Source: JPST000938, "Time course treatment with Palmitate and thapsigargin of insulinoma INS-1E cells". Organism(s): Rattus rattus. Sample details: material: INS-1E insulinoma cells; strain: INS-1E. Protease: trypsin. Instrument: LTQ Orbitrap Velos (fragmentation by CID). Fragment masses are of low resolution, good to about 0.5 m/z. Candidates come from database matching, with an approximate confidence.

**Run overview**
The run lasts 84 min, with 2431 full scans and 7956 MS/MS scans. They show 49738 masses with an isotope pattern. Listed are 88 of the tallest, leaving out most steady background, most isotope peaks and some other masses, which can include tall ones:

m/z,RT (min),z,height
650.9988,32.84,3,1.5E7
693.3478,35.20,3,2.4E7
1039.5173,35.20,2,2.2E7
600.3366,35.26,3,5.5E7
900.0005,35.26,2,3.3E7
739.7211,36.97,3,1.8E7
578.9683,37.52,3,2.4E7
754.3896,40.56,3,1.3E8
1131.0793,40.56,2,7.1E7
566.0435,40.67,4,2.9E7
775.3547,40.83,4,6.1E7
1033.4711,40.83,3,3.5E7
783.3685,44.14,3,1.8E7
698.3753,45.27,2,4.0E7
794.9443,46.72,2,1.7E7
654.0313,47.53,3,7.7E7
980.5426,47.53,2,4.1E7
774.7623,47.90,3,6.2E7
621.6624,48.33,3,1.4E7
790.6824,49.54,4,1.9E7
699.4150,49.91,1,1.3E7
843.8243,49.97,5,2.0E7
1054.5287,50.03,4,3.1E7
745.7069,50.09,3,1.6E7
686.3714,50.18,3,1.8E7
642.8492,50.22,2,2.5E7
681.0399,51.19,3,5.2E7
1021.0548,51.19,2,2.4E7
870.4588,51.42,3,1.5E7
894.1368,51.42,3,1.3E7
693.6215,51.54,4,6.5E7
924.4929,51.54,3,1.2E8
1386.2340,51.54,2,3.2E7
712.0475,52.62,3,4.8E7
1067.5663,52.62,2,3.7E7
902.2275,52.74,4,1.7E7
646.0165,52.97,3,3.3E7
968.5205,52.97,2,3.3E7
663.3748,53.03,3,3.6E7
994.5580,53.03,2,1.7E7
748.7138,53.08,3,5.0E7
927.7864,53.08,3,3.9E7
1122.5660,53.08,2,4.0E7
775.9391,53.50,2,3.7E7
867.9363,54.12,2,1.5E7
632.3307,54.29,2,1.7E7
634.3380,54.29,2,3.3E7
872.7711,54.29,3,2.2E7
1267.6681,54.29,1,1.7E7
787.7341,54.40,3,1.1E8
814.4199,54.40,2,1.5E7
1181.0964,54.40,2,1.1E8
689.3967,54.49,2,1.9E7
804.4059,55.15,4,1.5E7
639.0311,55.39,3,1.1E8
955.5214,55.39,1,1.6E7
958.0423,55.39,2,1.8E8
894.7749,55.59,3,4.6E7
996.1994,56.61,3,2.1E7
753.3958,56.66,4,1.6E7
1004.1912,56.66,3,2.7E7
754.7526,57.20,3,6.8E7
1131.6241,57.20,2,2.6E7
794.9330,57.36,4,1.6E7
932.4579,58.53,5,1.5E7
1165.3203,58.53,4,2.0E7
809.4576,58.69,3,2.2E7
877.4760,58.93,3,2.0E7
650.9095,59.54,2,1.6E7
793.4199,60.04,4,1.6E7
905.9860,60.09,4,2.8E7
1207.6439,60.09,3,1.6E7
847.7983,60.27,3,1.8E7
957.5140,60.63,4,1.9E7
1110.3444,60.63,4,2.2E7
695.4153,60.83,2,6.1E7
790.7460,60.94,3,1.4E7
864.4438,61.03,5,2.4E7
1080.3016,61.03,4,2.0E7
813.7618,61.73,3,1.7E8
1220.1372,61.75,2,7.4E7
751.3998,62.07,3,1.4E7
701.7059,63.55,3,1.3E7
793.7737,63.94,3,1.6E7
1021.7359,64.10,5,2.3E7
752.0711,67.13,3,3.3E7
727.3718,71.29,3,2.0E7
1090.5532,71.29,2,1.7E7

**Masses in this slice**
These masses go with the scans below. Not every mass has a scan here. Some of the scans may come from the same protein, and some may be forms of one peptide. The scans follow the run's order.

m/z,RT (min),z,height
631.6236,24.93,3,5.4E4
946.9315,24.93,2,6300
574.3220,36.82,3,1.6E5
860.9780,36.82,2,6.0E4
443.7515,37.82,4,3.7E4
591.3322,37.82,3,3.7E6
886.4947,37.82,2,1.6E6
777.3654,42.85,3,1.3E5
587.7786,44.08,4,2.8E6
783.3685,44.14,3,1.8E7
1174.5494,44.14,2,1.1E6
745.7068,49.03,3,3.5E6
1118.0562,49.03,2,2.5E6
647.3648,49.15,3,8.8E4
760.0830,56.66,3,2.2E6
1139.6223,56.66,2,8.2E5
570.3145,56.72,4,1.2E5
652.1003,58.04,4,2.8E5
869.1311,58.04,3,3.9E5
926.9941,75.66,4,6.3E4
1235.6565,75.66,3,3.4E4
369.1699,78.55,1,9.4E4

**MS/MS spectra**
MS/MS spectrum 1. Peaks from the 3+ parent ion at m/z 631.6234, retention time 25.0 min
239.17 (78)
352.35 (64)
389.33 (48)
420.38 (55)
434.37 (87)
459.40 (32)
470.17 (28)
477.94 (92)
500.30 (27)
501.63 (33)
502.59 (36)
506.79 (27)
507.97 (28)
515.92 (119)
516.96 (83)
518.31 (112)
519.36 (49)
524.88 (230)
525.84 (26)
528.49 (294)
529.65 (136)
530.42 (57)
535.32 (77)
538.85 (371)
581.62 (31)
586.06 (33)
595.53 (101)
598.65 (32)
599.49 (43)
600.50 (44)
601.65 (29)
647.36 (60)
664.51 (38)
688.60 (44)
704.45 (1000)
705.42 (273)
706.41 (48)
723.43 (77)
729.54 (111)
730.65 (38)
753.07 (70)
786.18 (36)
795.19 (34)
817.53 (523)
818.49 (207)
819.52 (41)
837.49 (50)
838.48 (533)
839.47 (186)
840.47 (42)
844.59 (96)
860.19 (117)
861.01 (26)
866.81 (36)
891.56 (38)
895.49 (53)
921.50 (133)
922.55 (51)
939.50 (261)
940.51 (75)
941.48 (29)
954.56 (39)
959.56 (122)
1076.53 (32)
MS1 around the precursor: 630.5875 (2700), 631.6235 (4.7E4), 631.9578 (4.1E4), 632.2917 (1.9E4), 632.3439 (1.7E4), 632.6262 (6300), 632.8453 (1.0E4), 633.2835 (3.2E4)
ID: (itraq8)-EC(cam)EDTHLGEEVDR - very strong
Fragment assignments:
mz,ion
389.33,y3
434.37,b1
477.94,y8++
500.30,y4-H2O
518.31,y4
528.49,y9++
538.85,b6++
586.06,y10++
595.53,b7++
647.36,y5
688.60,b9++
704.45,y6
723.43,b3
753.07,b10++
817.53,y7
818.49,y7 isotope
838.48,b4
839.47,b4 isotope
860.19,b12++
921.50,b5-H2O
922.55,b5-H2O isotope
939.50,b5
940.51,b5 isotope
954.56,y8
1076.53,b6

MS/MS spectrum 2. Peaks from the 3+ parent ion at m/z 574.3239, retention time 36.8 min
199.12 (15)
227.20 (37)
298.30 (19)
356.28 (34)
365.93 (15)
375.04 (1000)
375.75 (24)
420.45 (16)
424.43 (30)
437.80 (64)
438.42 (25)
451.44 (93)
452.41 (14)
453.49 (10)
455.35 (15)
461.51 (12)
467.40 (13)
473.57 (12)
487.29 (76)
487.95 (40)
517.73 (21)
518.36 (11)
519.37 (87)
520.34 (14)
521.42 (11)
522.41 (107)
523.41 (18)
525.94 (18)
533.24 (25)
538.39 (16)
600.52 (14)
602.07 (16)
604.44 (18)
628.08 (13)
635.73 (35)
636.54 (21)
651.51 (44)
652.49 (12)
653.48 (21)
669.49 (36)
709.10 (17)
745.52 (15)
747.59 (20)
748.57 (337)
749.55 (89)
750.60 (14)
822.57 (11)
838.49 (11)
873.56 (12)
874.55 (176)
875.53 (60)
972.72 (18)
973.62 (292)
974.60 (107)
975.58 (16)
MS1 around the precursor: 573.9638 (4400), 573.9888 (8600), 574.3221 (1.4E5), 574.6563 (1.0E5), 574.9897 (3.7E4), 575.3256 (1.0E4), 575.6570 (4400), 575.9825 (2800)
ID: (itraq8)-DVPEEVPEAK(itraq8) - very strong
Fragment assignments:
mz,ion
375.04,y4++
424.43,y5++
437.80,b5++
451.44,y1
452.41,y1 isotope
487.29,b6++
519.37,b2
520.34,b2 isotope
522.41,y2
523.41,y2 isotope
748.57,y4
749.55,y4 isotope
874.55,b5
875.53,b5 isotope
973.62,b6
974.60,b6 isotope

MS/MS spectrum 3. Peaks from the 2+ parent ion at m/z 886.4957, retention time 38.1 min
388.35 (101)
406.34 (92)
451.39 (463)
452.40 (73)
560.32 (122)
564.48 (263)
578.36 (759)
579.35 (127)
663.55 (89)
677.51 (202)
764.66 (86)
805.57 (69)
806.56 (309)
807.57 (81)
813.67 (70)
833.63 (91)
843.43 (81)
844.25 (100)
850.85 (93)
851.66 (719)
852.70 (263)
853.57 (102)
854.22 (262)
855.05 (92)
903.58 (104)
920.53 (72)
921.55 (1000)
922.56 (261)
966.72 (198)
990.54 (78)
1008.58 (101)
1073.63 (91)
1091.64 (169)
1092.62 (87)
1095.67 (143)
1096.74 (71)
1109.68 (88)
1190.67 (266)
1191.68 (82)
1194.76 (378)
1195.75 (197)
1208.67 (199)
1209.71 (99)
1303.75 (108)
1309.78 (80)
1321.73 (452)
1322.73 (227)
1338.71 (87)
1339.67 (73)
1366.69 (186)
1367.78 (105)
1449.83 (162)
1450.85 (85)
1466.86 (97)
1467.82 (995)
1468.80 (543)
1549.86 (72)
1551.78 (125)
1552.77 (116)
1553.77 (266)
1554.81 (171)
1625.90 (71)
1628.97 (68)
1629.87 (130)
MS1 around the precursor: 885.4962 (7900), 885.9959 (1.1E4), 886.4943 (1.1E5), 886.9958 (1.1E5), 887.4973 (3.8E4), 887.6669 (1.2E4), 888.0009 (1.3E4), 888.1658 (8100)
ID: (itraq8)-TGDVEDSTVLK(itraq8) - very strong
Fragment assignments:
mz,ion
406.34,b1
451.39,y1
452.40,y1 isotope
560.32,b3-H2O
564.48,y2
578.36,b3
579.35,b3 isotope
663.55,y3
677.51,b4
764.66,y4
806.56,b5
807.57,b5 isotope
833.63,y5-H2O
851.66,y5
852.70,y5 isotope
903.58,b6-H2O
921.55,b6
922.56,b6 isotope
966.72,y6
990.54,b7-H2O
1008.58,b7
1091.64,b8-H2O
1092.62,b8-H2O isotope
1095.67,y7
1096.74,y7 isotope
1109.68,b8
1190.67,b9-H2O
1191.68,b9-H2O isotope
1194.76,y8
1195.75,y8 isotope
1208.67,b9
1209.71,b9 isotope
1303.75,b10-H2O
1309.78,y9
1321.73,b10
1322.73,b10 isotope
1366.69,y10
1367.78,y10 isotope

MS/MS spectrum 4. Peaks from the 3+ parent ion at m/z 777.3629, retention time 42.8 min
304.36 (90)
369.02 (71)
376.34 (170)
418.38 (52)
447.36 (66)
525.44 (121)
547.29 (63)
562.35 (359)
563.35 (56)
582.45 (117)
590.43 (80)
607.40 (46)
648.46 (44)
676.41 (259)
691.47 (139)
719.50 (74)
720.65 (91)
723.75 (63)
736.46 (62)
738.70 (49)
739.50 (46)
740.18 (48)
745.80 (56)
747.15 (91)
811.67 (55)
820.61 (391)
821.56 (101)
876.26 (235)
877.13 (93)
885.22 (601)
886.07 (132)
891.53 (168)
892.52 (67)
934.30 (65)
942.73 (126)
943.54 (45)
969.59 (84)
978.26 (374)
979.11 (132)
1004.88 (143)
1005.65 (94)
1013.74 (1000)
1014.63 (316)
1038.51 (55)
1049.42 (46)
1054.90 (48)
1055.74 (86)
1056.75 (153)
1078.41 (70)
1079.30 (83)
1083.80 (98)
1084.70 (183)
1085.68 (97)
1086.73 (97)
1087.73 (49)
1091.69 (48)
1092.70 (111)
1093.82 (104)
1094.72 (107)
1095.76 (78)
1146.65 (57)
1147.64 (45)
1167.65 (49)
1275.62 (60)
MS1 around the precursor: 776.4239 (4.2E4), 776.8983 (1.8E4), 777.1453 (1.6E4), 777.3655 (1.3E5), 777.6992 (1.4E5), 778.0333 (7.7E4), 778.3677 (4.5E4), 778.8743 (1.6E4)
ID: (itraq8)-AADEEAFED(-h2o)NSEEYIRR - weak; or (itraq8)-AADEEAFEDNS(-h2o)EEYIRR - very weak; or (itraq8)-AADEEAFEDNSE(-h2o)EYIRR - very weak
Fragment assignments, taking the likeliest candidate:
mz,ion
304.36,y4++
369.02,y5++
376.34,b1
447.36,b2
562.35,b3
563.35,b3 isotope
582.45,y9++
590.43,y4-NH3 or y14+++
607.40,y4
691.47,b4
719.50,y5-NH3
720.65,y11++
736.46,y5
747.15,y12-H2O++
820.61,y13++
885.22,y14++
891.53,b6
892.52,b6 isotope
942.73,y15++
978.26,y16++
1038.51,b7
1167.65,b8
1275.62,y10-NH3

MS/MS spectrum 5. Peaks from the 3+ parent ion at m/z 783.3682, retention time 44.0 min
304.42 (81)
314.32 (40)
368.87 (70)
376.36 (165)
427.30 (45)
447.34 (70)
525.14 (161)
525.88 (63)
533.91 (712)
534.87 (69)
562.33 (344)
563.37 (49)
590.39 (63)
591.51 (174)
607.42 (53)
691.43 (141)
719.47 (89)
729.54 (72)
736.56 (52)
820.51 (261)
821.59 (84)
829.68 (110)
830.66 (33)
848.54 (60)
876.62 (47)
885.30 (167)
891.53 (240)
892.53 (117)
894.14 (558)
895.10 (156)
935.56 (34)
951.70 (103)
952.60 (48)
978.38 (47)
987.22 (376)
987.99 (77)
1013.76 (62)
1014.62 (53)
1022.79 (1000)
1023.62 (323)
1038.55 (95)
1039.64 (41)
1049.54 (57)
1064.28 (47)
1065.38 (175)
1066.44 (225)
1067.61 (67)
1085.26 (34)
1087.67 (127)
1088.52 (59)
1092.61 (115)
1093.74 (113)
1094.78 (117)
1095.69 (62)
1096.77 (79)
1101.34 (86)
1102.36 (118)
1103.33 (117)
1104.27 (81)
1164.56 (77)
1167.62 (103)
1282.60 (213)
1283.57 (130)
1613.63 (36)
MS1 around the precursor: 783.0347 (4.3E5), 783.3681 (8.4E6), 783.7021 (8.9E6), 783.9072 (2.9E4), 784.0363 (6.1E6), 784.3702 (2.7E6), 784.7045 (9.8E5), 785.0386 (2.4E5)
ID: (itraq8)-AADEEAFEDNSEEYIRR - very strong
Fragment assignments:
mz,ion
304.42,y4++
314.32,y2-NH3
368.87,y5++
376.36,b1
427.30,y3-NH3
447.34,b2
533.91,y8++
562.33,b3
563.37,b3 isotope
590.39,y4-NH3
591.51,y9++
607.42,y4
691.43,b4
719.47,y5-NH3
729.54,y11++
736.56,y5
820.51,b5
821.59,b5 isotope
829.68,y13++
848.54,y6-NH3
891.53,b6
892.53,b6 isotope
894.14,y14++
935.56,y7-NH3
951.70,y15++
987.22,y16++
1038.55,b7
1039.64,b7 isotope
1049.54,y8-NH3
1087.67,b16++
1164.56,y9-NH3
1167.62,b8
1282.60,b9
1283.57,b9 isotope

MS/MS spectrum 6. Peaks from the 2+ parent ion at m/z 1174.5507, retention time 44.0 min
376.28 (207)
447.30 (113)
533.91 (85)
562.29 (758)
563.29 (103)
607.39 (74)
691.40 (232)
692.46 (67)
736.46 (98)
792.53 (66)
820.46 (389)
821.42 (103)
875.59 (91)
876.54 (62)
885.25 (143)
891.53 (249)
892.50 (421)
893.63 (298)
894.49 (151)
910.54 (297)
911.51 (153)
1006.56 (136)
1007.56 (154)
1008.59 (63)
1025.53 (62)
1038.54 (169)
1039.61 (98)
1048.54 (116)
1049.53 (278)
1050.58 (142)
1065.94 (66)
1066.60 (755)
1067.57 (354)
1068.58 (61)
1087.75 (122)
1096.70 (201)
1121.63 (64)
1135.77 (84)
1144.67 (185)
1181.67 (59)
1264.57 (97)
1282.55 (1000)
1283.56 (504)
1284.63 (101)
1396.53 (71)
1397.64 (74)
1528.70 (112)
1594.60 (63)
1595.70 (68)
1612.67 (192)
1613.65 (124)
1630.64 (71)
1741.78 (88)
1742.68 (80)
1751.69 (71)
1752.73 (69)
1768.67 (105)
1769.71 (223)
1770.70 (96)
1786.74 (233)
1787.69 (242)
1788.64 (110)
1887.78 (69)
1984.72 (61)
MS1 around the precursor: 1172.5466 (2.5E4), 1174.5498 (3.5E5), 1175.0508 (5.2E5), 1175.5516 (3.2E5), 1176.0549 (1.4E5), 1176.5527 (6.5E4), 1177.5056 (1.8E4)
The same neutral mass as scan 5, in a different charge state and at about the same time. The peaks in common include that scan's b5, b6, b7, b9, b16++, y4, y5 and y8++.
ID: (itraq8)-AADEEAFEDNSEEYIRR - very strong
Fragment assignments:
mz,ion
376.28,b1
447.30,b2
533.91,y8++
562.29,b3
563.29,b3 isotope
607.39,y4
691.40,b4
692.46,b4 isotope
736.46,y5
792.53,a5
820.46,b5
821.42,b5 isotope
891.53,b6
1038.54,b7
1039.61,b7 isotope
1048.54,y8-H2O
1049.53,y8-NH3
1050.58,y8-NH3 isotope
1066.60,y8
1067.57,y8 isotope
1087.75,b16++
1181.67,y9
1264.57,b9-H2O
1282.55,b9
1283.56,b9 isotope
1396.53,b10
1397.64,b10 isotope
1528.70,y12
1594.60,b12-H2O
1595.70,b12-NH3
1612.67,b12
1613.65,b12 isotope
1741.78,b13
1742.68,b13 isotope
1769.71,y14-NH3
1770.70,y14-NH3 isotope
1786.74,y14
1787.69,y14 isotope
1887.78,b14-NH3

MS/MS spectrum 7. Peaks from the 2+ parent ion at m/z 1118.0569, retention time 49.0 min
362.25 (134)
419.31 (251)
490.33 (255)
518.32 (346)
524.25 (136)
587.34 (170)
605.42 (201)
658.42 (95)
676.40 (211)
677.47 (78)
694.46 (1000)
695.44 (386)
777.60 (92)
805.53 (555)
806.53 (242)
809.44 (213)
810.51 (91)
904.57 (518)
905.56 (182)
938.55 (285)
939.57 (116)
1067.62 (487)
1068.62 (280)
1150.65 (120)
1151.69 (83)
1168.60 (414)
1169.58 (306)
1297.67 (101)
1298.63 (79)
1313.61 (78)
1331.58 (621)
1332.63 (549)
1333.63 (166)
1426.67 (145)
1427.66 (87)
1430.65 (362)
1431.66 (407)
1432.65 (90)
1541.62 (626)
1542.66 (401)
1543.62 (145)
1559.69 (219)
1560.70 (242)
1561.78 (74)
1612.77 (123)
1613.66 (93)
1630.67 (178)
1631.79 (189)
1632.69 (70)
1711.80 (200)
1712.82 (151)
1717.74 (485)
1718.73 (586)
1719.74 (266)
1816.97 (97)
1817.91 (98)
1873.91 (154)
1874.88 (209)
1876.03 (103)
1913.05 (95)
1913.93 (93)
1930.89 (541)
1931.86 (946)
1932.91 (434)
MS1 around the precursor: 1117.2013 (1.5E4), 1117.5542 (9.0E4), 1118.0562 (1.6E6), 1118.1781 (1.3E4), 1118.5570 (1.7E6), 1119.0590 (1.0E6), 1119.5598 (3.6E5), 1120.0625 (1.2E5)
ID: (itraq8)-GGVSAEVYTEEDAVSYVR - very strong
Fragment assignments:
mz,ion
362.25,b1
419.31,b2
490.33,a3
518.32,b3
524.25,y4
587.34,b4-H2O
605.42,b4
658.42,b5-H2O
676.40,b5
694.46,y6
695.44,y6 isotope
777.60,a6
805.53,b6
806.53,b6 isotope
809.44,y7
810.51,y7 isotope
904.57,b7
905.56,b7 isotope
938.55,y8
939.57,y8 isotope
1067.62,y9 or b8
1150.65,b9-H2O or y10-H2O
1168.60,y10
1169.58,y10 isotope
1297.67,b10
1298.63,b10 isotope
1313.61,y11-H2O
1331.58,y11
1332.63,y11 isotope
1426.67,b11
1427.66,b11 isotope
1430.65,y12
1541.62,b12
1542.66,b12 isotope
1559.69,y13
1560.70,y13 isotope
1612.77,b13
1613.66,b13 isotope
1630.67,y14
1631.79,y14 isotope
1711.80,b14
1712.82,b14 isotope
1717.74,y15
1718.73,y15 isotope
1816.97,y16
1817.91,y16 isotope
1873.91,y17
1874.88,y17 isotope

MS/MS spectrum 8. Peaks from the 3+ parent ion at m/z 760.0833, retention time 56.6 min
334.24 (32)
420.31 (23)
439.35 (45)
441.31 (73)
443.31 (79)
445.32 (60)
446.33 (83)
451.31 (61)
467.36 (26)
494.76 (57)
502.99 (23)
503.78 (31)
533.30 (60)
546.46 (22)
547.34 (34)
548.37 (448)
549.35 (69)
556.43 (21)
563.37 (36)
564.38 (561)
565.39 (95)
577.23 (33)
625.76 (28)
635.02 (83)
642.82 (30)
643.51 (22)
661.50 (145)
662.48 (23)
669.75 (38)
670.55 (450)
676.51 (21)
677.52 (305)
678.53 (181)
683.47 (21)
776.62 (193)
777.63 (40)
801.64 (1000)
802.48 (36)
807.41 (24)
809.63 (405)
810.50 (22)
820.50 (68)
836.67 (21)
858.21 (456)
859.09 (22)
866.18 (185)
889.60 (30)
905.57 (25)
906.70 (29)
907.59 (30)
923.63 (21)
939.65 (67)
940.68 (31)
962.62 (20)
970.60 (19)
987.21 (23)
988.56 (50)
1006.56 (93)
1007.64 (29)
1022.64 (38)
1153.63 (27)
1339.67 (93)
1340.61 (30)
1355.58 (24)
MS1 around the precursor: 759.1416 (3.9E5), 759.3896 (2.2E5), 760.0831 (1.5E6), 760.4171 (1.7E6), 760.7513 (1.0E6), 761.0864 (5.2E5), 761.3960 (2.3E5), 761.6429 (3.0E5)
ID: (itraq8)-GALAERQHTSM(ox)DLPK(itraq8) - very strong
Fragment assignments:
mz,ion
334.24,a1
451.31,y1
546.46,b3
548.37,y2
549.35,y2 isotope
556.43,y7++
635.02,b9++
643.51,y3-H2O
661.50,y3
662.48,y3 isotope
776.62,y4
777.63,y4 isotope
809.63,b12++
858.21,y12-H2O++
866.18,b13++

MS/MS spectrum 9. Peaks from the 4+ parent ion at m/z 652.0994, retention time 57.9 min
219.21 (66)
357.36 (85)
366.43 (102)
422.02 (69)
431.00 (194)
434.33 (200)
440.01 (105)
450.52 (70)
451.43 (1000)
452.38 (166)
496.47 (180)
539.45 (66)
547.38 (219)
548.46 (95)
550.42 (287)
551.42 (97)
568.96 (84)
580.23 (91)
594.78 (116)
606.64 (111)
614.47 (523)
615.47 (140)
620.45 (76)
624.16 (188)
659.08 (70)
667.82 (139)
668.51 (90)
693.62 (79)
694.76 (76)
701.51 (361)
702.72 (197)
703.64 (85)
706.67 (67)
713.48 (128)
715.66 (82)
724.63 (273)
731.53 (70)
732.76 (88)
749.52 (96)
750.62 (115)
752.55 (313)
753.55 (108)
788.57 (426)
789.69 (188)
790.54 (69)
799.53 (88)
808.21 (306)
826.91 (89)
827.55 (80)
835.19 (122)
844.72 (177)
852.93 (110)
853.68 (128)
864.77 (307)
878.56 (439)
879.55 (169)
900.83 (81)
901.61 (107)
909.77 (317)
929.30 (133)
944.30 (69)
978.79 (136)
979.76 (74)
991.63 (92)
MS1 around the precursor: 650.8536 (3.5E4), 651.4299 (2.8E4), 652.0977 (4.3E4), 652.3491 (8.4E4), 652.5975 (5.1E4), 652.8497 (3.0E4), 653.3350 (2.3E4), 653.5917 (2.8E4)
ID: (itraq8)-ELTTEIDNNIEQISSYK(itraq8) - very strong
Fragment assignments:
mz,ion
434.33,b1
451.43,y1
452.38,y1 isotope
547.38,b2
548.46,b2 isotope
614.47,y2
615.47,y2 isotope
620.45,a3
659.08,b9-H2O++
667.82,b9++
693.62,y9++
701.51,y3
715.66,b10-H2O++
724.63,b10++
731.53,b4-H2O
749.52,b4
750.62,y10++
788.57,y4
789.69,y4 isotope
808.21,y11++
852.93,b12++
864.77,y12++
878.56,b5
879.55,b5 isotope
901.61,y5
909.77,b13++
929.30,y13++
944.30,b14-H2O++
991.63,b6

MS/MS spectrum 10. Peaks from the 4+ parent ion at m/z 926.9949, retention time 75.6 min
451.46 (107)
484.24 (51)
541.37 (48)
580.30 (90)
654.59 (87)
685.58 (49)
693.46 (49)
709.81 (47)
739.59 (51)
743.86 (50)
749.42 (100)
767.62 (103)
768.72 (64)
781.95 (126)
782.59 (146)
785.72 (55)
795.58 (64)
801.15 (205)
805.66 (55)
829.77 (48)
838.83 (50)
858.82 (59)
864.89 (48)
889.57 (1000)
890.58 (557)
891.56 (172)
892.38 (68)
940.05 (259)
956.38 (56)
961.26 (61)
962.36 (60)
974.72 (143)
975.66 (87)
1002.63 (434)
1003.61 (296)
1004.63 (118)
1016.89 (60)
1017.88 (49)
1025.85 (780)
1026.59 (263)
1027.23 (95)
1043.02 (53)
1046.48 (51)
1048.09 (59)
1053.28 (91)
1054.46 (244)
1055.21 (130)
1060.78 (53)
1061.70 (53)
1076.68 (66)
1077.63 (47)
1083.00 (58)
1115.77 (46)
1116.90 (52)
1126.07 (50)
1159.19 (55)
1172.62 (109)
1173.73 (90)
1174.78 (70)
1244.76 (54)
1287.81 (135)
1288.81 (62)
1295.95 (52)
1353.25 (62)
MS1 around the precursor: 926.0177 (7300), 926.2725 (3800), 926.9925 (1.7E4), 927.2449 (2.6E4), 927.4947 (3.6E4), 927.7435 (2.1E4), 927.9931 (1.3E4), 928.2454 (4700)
ID: (itraq8)-QLVETVSC(cam)GGNLLM(ox)NIGPTLDGIIPVIFEER - strong
Fragment assignments:
mz,ion
580.30,y4
693.46,y5
781.95,b12++
889.57,y7
890.58,y7 isotope
974.72,b6
975.66,b6 isotope
1002.63,y8
1003.61,y8 isotope
1025.85,b16++
1054.46,b17++
1061.70,b7
1115.77,y9
1172.62,y10
1173.73,y10 isotope
1287.81,y11
1288.81,y11 isotope

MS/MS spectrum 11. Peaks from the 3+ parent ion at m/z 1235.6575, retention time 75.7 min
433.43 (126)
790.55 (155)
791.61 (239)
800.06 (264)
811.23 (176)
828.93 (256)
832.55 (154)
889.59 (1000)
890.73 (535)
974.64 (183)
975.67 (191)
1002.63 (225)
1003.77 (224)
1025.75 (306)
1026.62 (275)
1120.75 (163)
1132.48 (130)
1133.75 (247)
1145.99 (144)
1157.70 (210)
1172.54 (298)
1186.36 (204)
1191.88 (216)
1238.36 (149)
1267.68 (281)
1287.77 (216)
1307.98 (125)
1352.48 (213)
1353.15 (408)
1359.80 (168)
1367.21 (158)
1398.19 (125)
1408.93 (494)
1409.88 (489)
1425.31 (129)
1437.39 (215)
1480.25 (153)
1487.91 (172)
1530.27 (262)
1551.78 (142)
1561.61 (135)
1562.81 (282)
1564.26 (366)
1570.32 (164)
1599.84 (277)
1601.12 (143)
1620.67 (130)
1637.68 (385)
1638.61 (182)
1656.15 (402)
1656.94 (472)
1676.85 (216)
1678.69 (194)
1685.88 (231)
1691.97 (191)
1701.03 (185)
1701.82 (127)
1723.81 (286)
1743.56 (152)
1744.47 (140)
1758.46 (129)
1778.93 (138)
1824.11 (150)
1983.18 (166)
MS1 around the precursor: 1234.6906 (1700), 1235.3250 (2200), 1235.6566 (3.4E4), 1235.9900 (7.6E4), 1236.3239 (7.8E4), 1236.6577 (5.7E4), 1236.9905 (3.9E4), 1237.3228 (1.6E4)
The same neutral mass as scan 10, at another charge and at about the same time. The peaks in common include that scan's b6, b16++, y7, y8, y10 and y11.
ID: (itraq8)-QLVETVSC(cam)GGNLLM(ox)NIGPTLDGIIPVIFEER - strong
Fragment assignments:
mz,ion
433.43,b1 or y3
800.06,y14++
828.93,y15++
889.59,y7
890.73,y7 isotope
974.64,b6
1002.63,y8
1025.75,b16++
1172.54,y10
1287.77,y11
1352.48,b23++
1408.93,b24++
1562.81,b12
1656.15,y15

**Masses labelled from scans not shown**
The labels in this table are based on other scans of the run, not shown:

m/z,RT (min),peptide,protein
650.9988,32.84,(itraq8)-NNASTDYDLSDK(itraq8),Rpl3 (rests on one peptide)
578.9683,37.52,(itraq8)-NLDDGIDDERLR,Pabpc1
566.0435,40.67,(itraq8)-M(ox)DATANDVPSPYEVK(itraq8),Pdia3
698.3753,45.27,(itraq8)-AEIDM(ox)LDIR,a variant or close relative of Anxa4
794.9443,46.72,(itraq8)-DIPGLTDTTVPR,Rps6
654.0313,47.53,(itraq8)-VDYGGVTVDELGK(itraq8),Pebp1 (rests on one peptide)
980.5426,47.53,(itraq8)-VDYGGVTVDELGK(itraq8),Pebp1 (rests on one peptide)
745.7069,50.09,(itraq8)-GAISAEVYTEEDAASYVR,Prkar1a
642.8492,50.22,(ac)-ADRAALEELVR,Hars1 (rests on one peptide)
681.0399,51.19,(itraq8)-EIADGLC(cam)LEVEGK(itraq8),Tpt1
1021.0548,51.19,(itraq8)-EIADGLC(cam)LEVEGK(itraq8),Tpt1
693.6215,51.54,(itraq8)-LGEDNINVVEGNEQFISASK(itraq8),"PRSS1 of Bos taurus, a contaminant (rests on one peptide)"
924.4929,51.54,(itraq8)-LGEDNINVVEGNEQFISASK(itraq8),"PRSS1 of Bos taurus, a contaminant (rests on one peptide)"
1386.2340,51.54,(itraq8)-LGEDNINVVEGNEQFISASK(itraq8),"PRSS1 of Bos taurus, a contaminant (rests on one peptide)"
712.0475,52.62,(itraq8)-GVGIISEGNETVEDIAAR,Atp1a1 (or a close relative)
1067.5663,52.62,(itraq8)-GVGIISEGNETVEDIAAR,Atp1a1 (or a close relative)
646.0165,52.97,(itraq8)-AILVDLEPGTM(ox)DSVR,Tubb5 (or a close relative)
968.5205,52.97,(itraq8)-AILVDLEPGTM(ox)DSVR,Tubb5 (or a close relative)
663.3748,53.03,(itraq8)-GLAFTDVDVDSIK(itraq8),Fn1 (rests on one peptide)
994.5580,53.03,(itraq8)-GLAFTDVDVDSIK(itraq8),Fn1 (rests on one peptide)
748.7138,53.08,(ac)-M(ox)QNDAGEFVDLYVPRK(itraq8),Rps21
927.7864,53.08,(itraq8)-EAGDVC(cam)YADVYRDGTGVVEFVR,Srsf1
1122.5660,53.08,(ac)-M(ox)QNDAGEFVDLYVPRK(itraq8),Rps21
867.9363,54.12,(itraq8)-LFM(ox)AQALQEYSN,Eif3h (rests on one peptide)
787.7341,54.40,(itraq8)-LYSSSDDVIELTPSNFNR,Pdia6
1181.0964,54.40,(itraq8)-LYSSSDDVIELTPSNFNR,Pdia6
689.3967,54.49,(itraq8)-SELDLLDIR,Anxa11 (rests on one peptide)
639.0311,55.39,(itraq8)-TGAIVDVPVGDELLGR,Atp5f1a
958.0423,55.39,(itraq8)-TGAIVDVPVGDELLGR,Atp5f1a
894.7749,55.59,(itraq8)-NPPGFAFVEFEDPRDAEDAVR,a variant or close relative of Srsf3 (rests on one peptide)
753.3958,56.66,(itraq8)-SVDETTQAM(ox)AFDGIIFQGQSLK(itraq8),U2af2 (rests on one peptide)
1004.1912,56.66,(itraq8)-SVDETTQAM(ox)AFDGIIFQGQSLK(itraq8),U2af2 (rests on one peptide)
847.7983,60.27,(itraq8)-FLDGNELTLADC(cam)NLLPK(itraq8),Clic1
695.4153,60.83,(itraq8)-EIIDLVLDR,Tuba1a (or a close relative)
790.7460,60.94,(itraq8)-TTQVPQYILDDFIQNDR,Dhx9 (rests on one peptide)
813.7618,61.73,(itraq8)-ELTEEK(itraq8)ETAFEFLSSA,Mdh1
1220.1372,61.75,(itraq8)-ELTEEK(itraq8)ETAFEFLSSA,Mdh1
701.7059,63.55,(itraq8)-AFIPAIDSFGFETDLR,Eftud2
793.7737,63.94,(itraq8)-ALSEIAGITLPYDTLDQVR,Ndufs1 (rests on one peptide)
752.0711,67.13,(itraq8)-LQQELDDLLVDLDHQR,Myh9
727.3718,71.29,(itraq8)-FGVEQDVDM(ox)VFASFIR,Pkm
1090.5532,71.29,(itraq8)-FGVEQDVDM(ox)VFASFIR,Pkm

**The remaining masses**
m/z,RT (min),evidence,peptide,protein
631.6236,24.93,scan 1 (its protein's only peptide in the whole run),(itraq8)-EC(cam)EDTHLGEEVDR,Nrdc (rests on one peptide)
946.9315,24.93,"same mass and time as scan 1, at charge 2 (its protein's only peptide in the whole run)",(itraq8)-EC(cam)EDTHLGEEVDR,Nrdc (rests on one peptide)
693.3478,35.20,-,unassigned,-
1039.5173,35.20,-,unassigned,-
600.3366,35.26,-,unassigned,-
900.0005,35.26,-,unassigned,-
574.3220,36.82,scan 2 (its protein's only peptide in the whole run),(itraq8)-DVPEEVPEAK(itraq8),Nap1l3 (rests on one peptide)
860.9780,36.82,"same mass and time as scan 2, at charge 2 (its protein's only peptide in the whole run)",(itraq8)-DVPEEVPEAK(itraq8),Nap1l3 (rests on one peptide)
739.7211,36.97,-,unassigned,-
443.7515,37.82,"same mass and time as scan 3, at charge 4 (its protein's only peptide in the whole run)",(itraq8)-TGDVEDSTVLK(itraq8),Faf1 (rests on one peptide)
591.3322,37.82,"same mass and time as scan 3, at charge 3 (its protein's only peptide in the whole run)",(itraq8)-TGDVEDSTVLK(itraq8),Faf1 (rests on one peptide)
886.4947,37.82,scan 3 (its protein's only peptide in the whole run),(itraq8)-TGDVEDSTVLK(itraq8),Faf1 (rests on one peptide)
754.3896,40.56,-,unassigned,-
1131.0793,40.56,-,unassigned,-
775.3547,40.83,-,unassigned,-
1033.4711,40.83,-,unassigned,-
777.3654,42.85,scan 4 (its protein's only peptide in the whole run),(itraq8)-AADEEAFED(-h2o)NSEEYIRR (site uncertain),Cse1l (rests on one peptide)
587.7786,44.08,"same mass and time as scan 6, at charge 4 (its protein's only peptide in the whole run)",(itraq8)-AADEEAFEDNSEEYIRR,Cse1l (rests on one peptide)
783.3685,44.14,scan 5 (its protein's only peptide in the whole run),(itraq8)-AADEEAFEDNSEEYIRR,Cse1l (rests on one peptide)
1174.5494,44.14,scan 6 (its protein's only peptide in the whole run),(itraq8)-AADEEAFEDNSEEYIRR,Cse1l (rests on one peptide)
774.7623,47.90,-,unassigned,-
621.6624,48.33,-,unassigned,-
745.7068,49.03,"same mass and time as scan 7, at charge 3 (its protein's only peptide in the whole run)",(itraq8)-GGVSAEVYTEEDAVSYVR,Prkar1b (rests on one peptide)
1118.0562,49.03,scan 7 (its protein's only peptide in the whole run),(itraq8)-GGVSAEVYTEEDAVSYVR,Prkar1b (rests on one peptide)
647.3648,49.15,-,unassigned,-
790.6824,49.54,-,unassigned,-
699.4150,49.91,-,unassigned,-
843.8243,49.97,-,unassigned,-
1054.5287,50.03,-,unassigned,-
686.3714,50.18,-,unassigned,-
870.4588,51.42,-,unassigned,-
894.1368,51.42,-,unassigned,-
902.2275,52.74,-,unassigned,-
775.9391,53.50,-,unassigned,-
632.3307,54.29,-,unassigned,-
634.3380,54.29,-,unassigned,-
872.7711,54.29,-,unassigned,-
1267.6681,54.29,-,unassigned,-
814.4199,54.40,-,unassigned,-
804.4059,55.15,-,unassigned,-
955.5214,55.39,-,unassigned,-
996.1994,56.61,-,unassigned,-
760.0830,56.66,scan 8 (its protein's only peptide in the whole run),(itraq8)-GALAERQHTSM(ox)DLPK(itraq8),Rbm10 (rests on one peptide)
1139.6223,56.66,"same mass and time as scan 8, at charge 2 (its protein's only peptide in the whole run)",(itraq8)-GALAERQHTSM(ox)DLPK(itraq8),Rbm10 (rests on one peptide)
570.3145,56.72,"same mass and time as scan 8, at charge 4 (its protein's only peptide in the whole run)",(itraq8)-GALAERQHTSM(ox)DLPK(itraq8),Rbm10 (rests on one peptide)
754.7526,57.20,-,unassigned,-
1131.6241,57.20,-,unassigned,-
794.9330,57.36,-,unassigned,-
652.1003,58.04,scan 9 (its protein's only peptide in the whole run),(itraq8)-ELTTEIDNNIEQISSYK(itraq8),"KRT10 of Homo sapiens (or a close relative), a contaminant (rests on one peptide)"
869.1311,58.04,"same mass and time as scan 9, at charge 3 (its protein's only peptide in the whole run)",(itraq8)-ELTTEIDNNIEQISSYK(itraq8),"KRT10 of Homo sapiens (or a close relative), a contaminant (rests on one peptide)"
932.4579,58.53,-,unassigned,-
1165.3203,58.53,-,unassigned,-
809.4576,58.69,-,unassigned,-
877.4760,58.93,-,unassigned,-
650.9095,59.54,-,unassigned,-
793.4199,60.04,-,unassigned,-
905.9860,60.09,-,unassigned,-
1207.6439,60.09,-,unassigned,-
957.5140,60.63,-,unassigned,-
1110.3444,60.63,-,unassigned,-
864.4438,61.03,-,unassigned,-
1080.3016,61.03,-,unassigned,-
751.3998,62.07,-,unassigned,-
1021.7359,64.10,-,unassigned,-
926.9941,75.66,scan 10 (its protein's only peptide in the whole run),(itraq8)-QLVETVSC(cam)GGNLLM(ox)NIGPTLDGIIPVIFEER,Fuca2 (rests on one peptide)
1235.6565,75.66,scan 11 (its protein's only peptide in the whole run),(itraq8)-QLVETVSC(cam)GGNLLM(ox)NIGPTLDGIIPVIFEER,Fuca2 (rests on one peptide)
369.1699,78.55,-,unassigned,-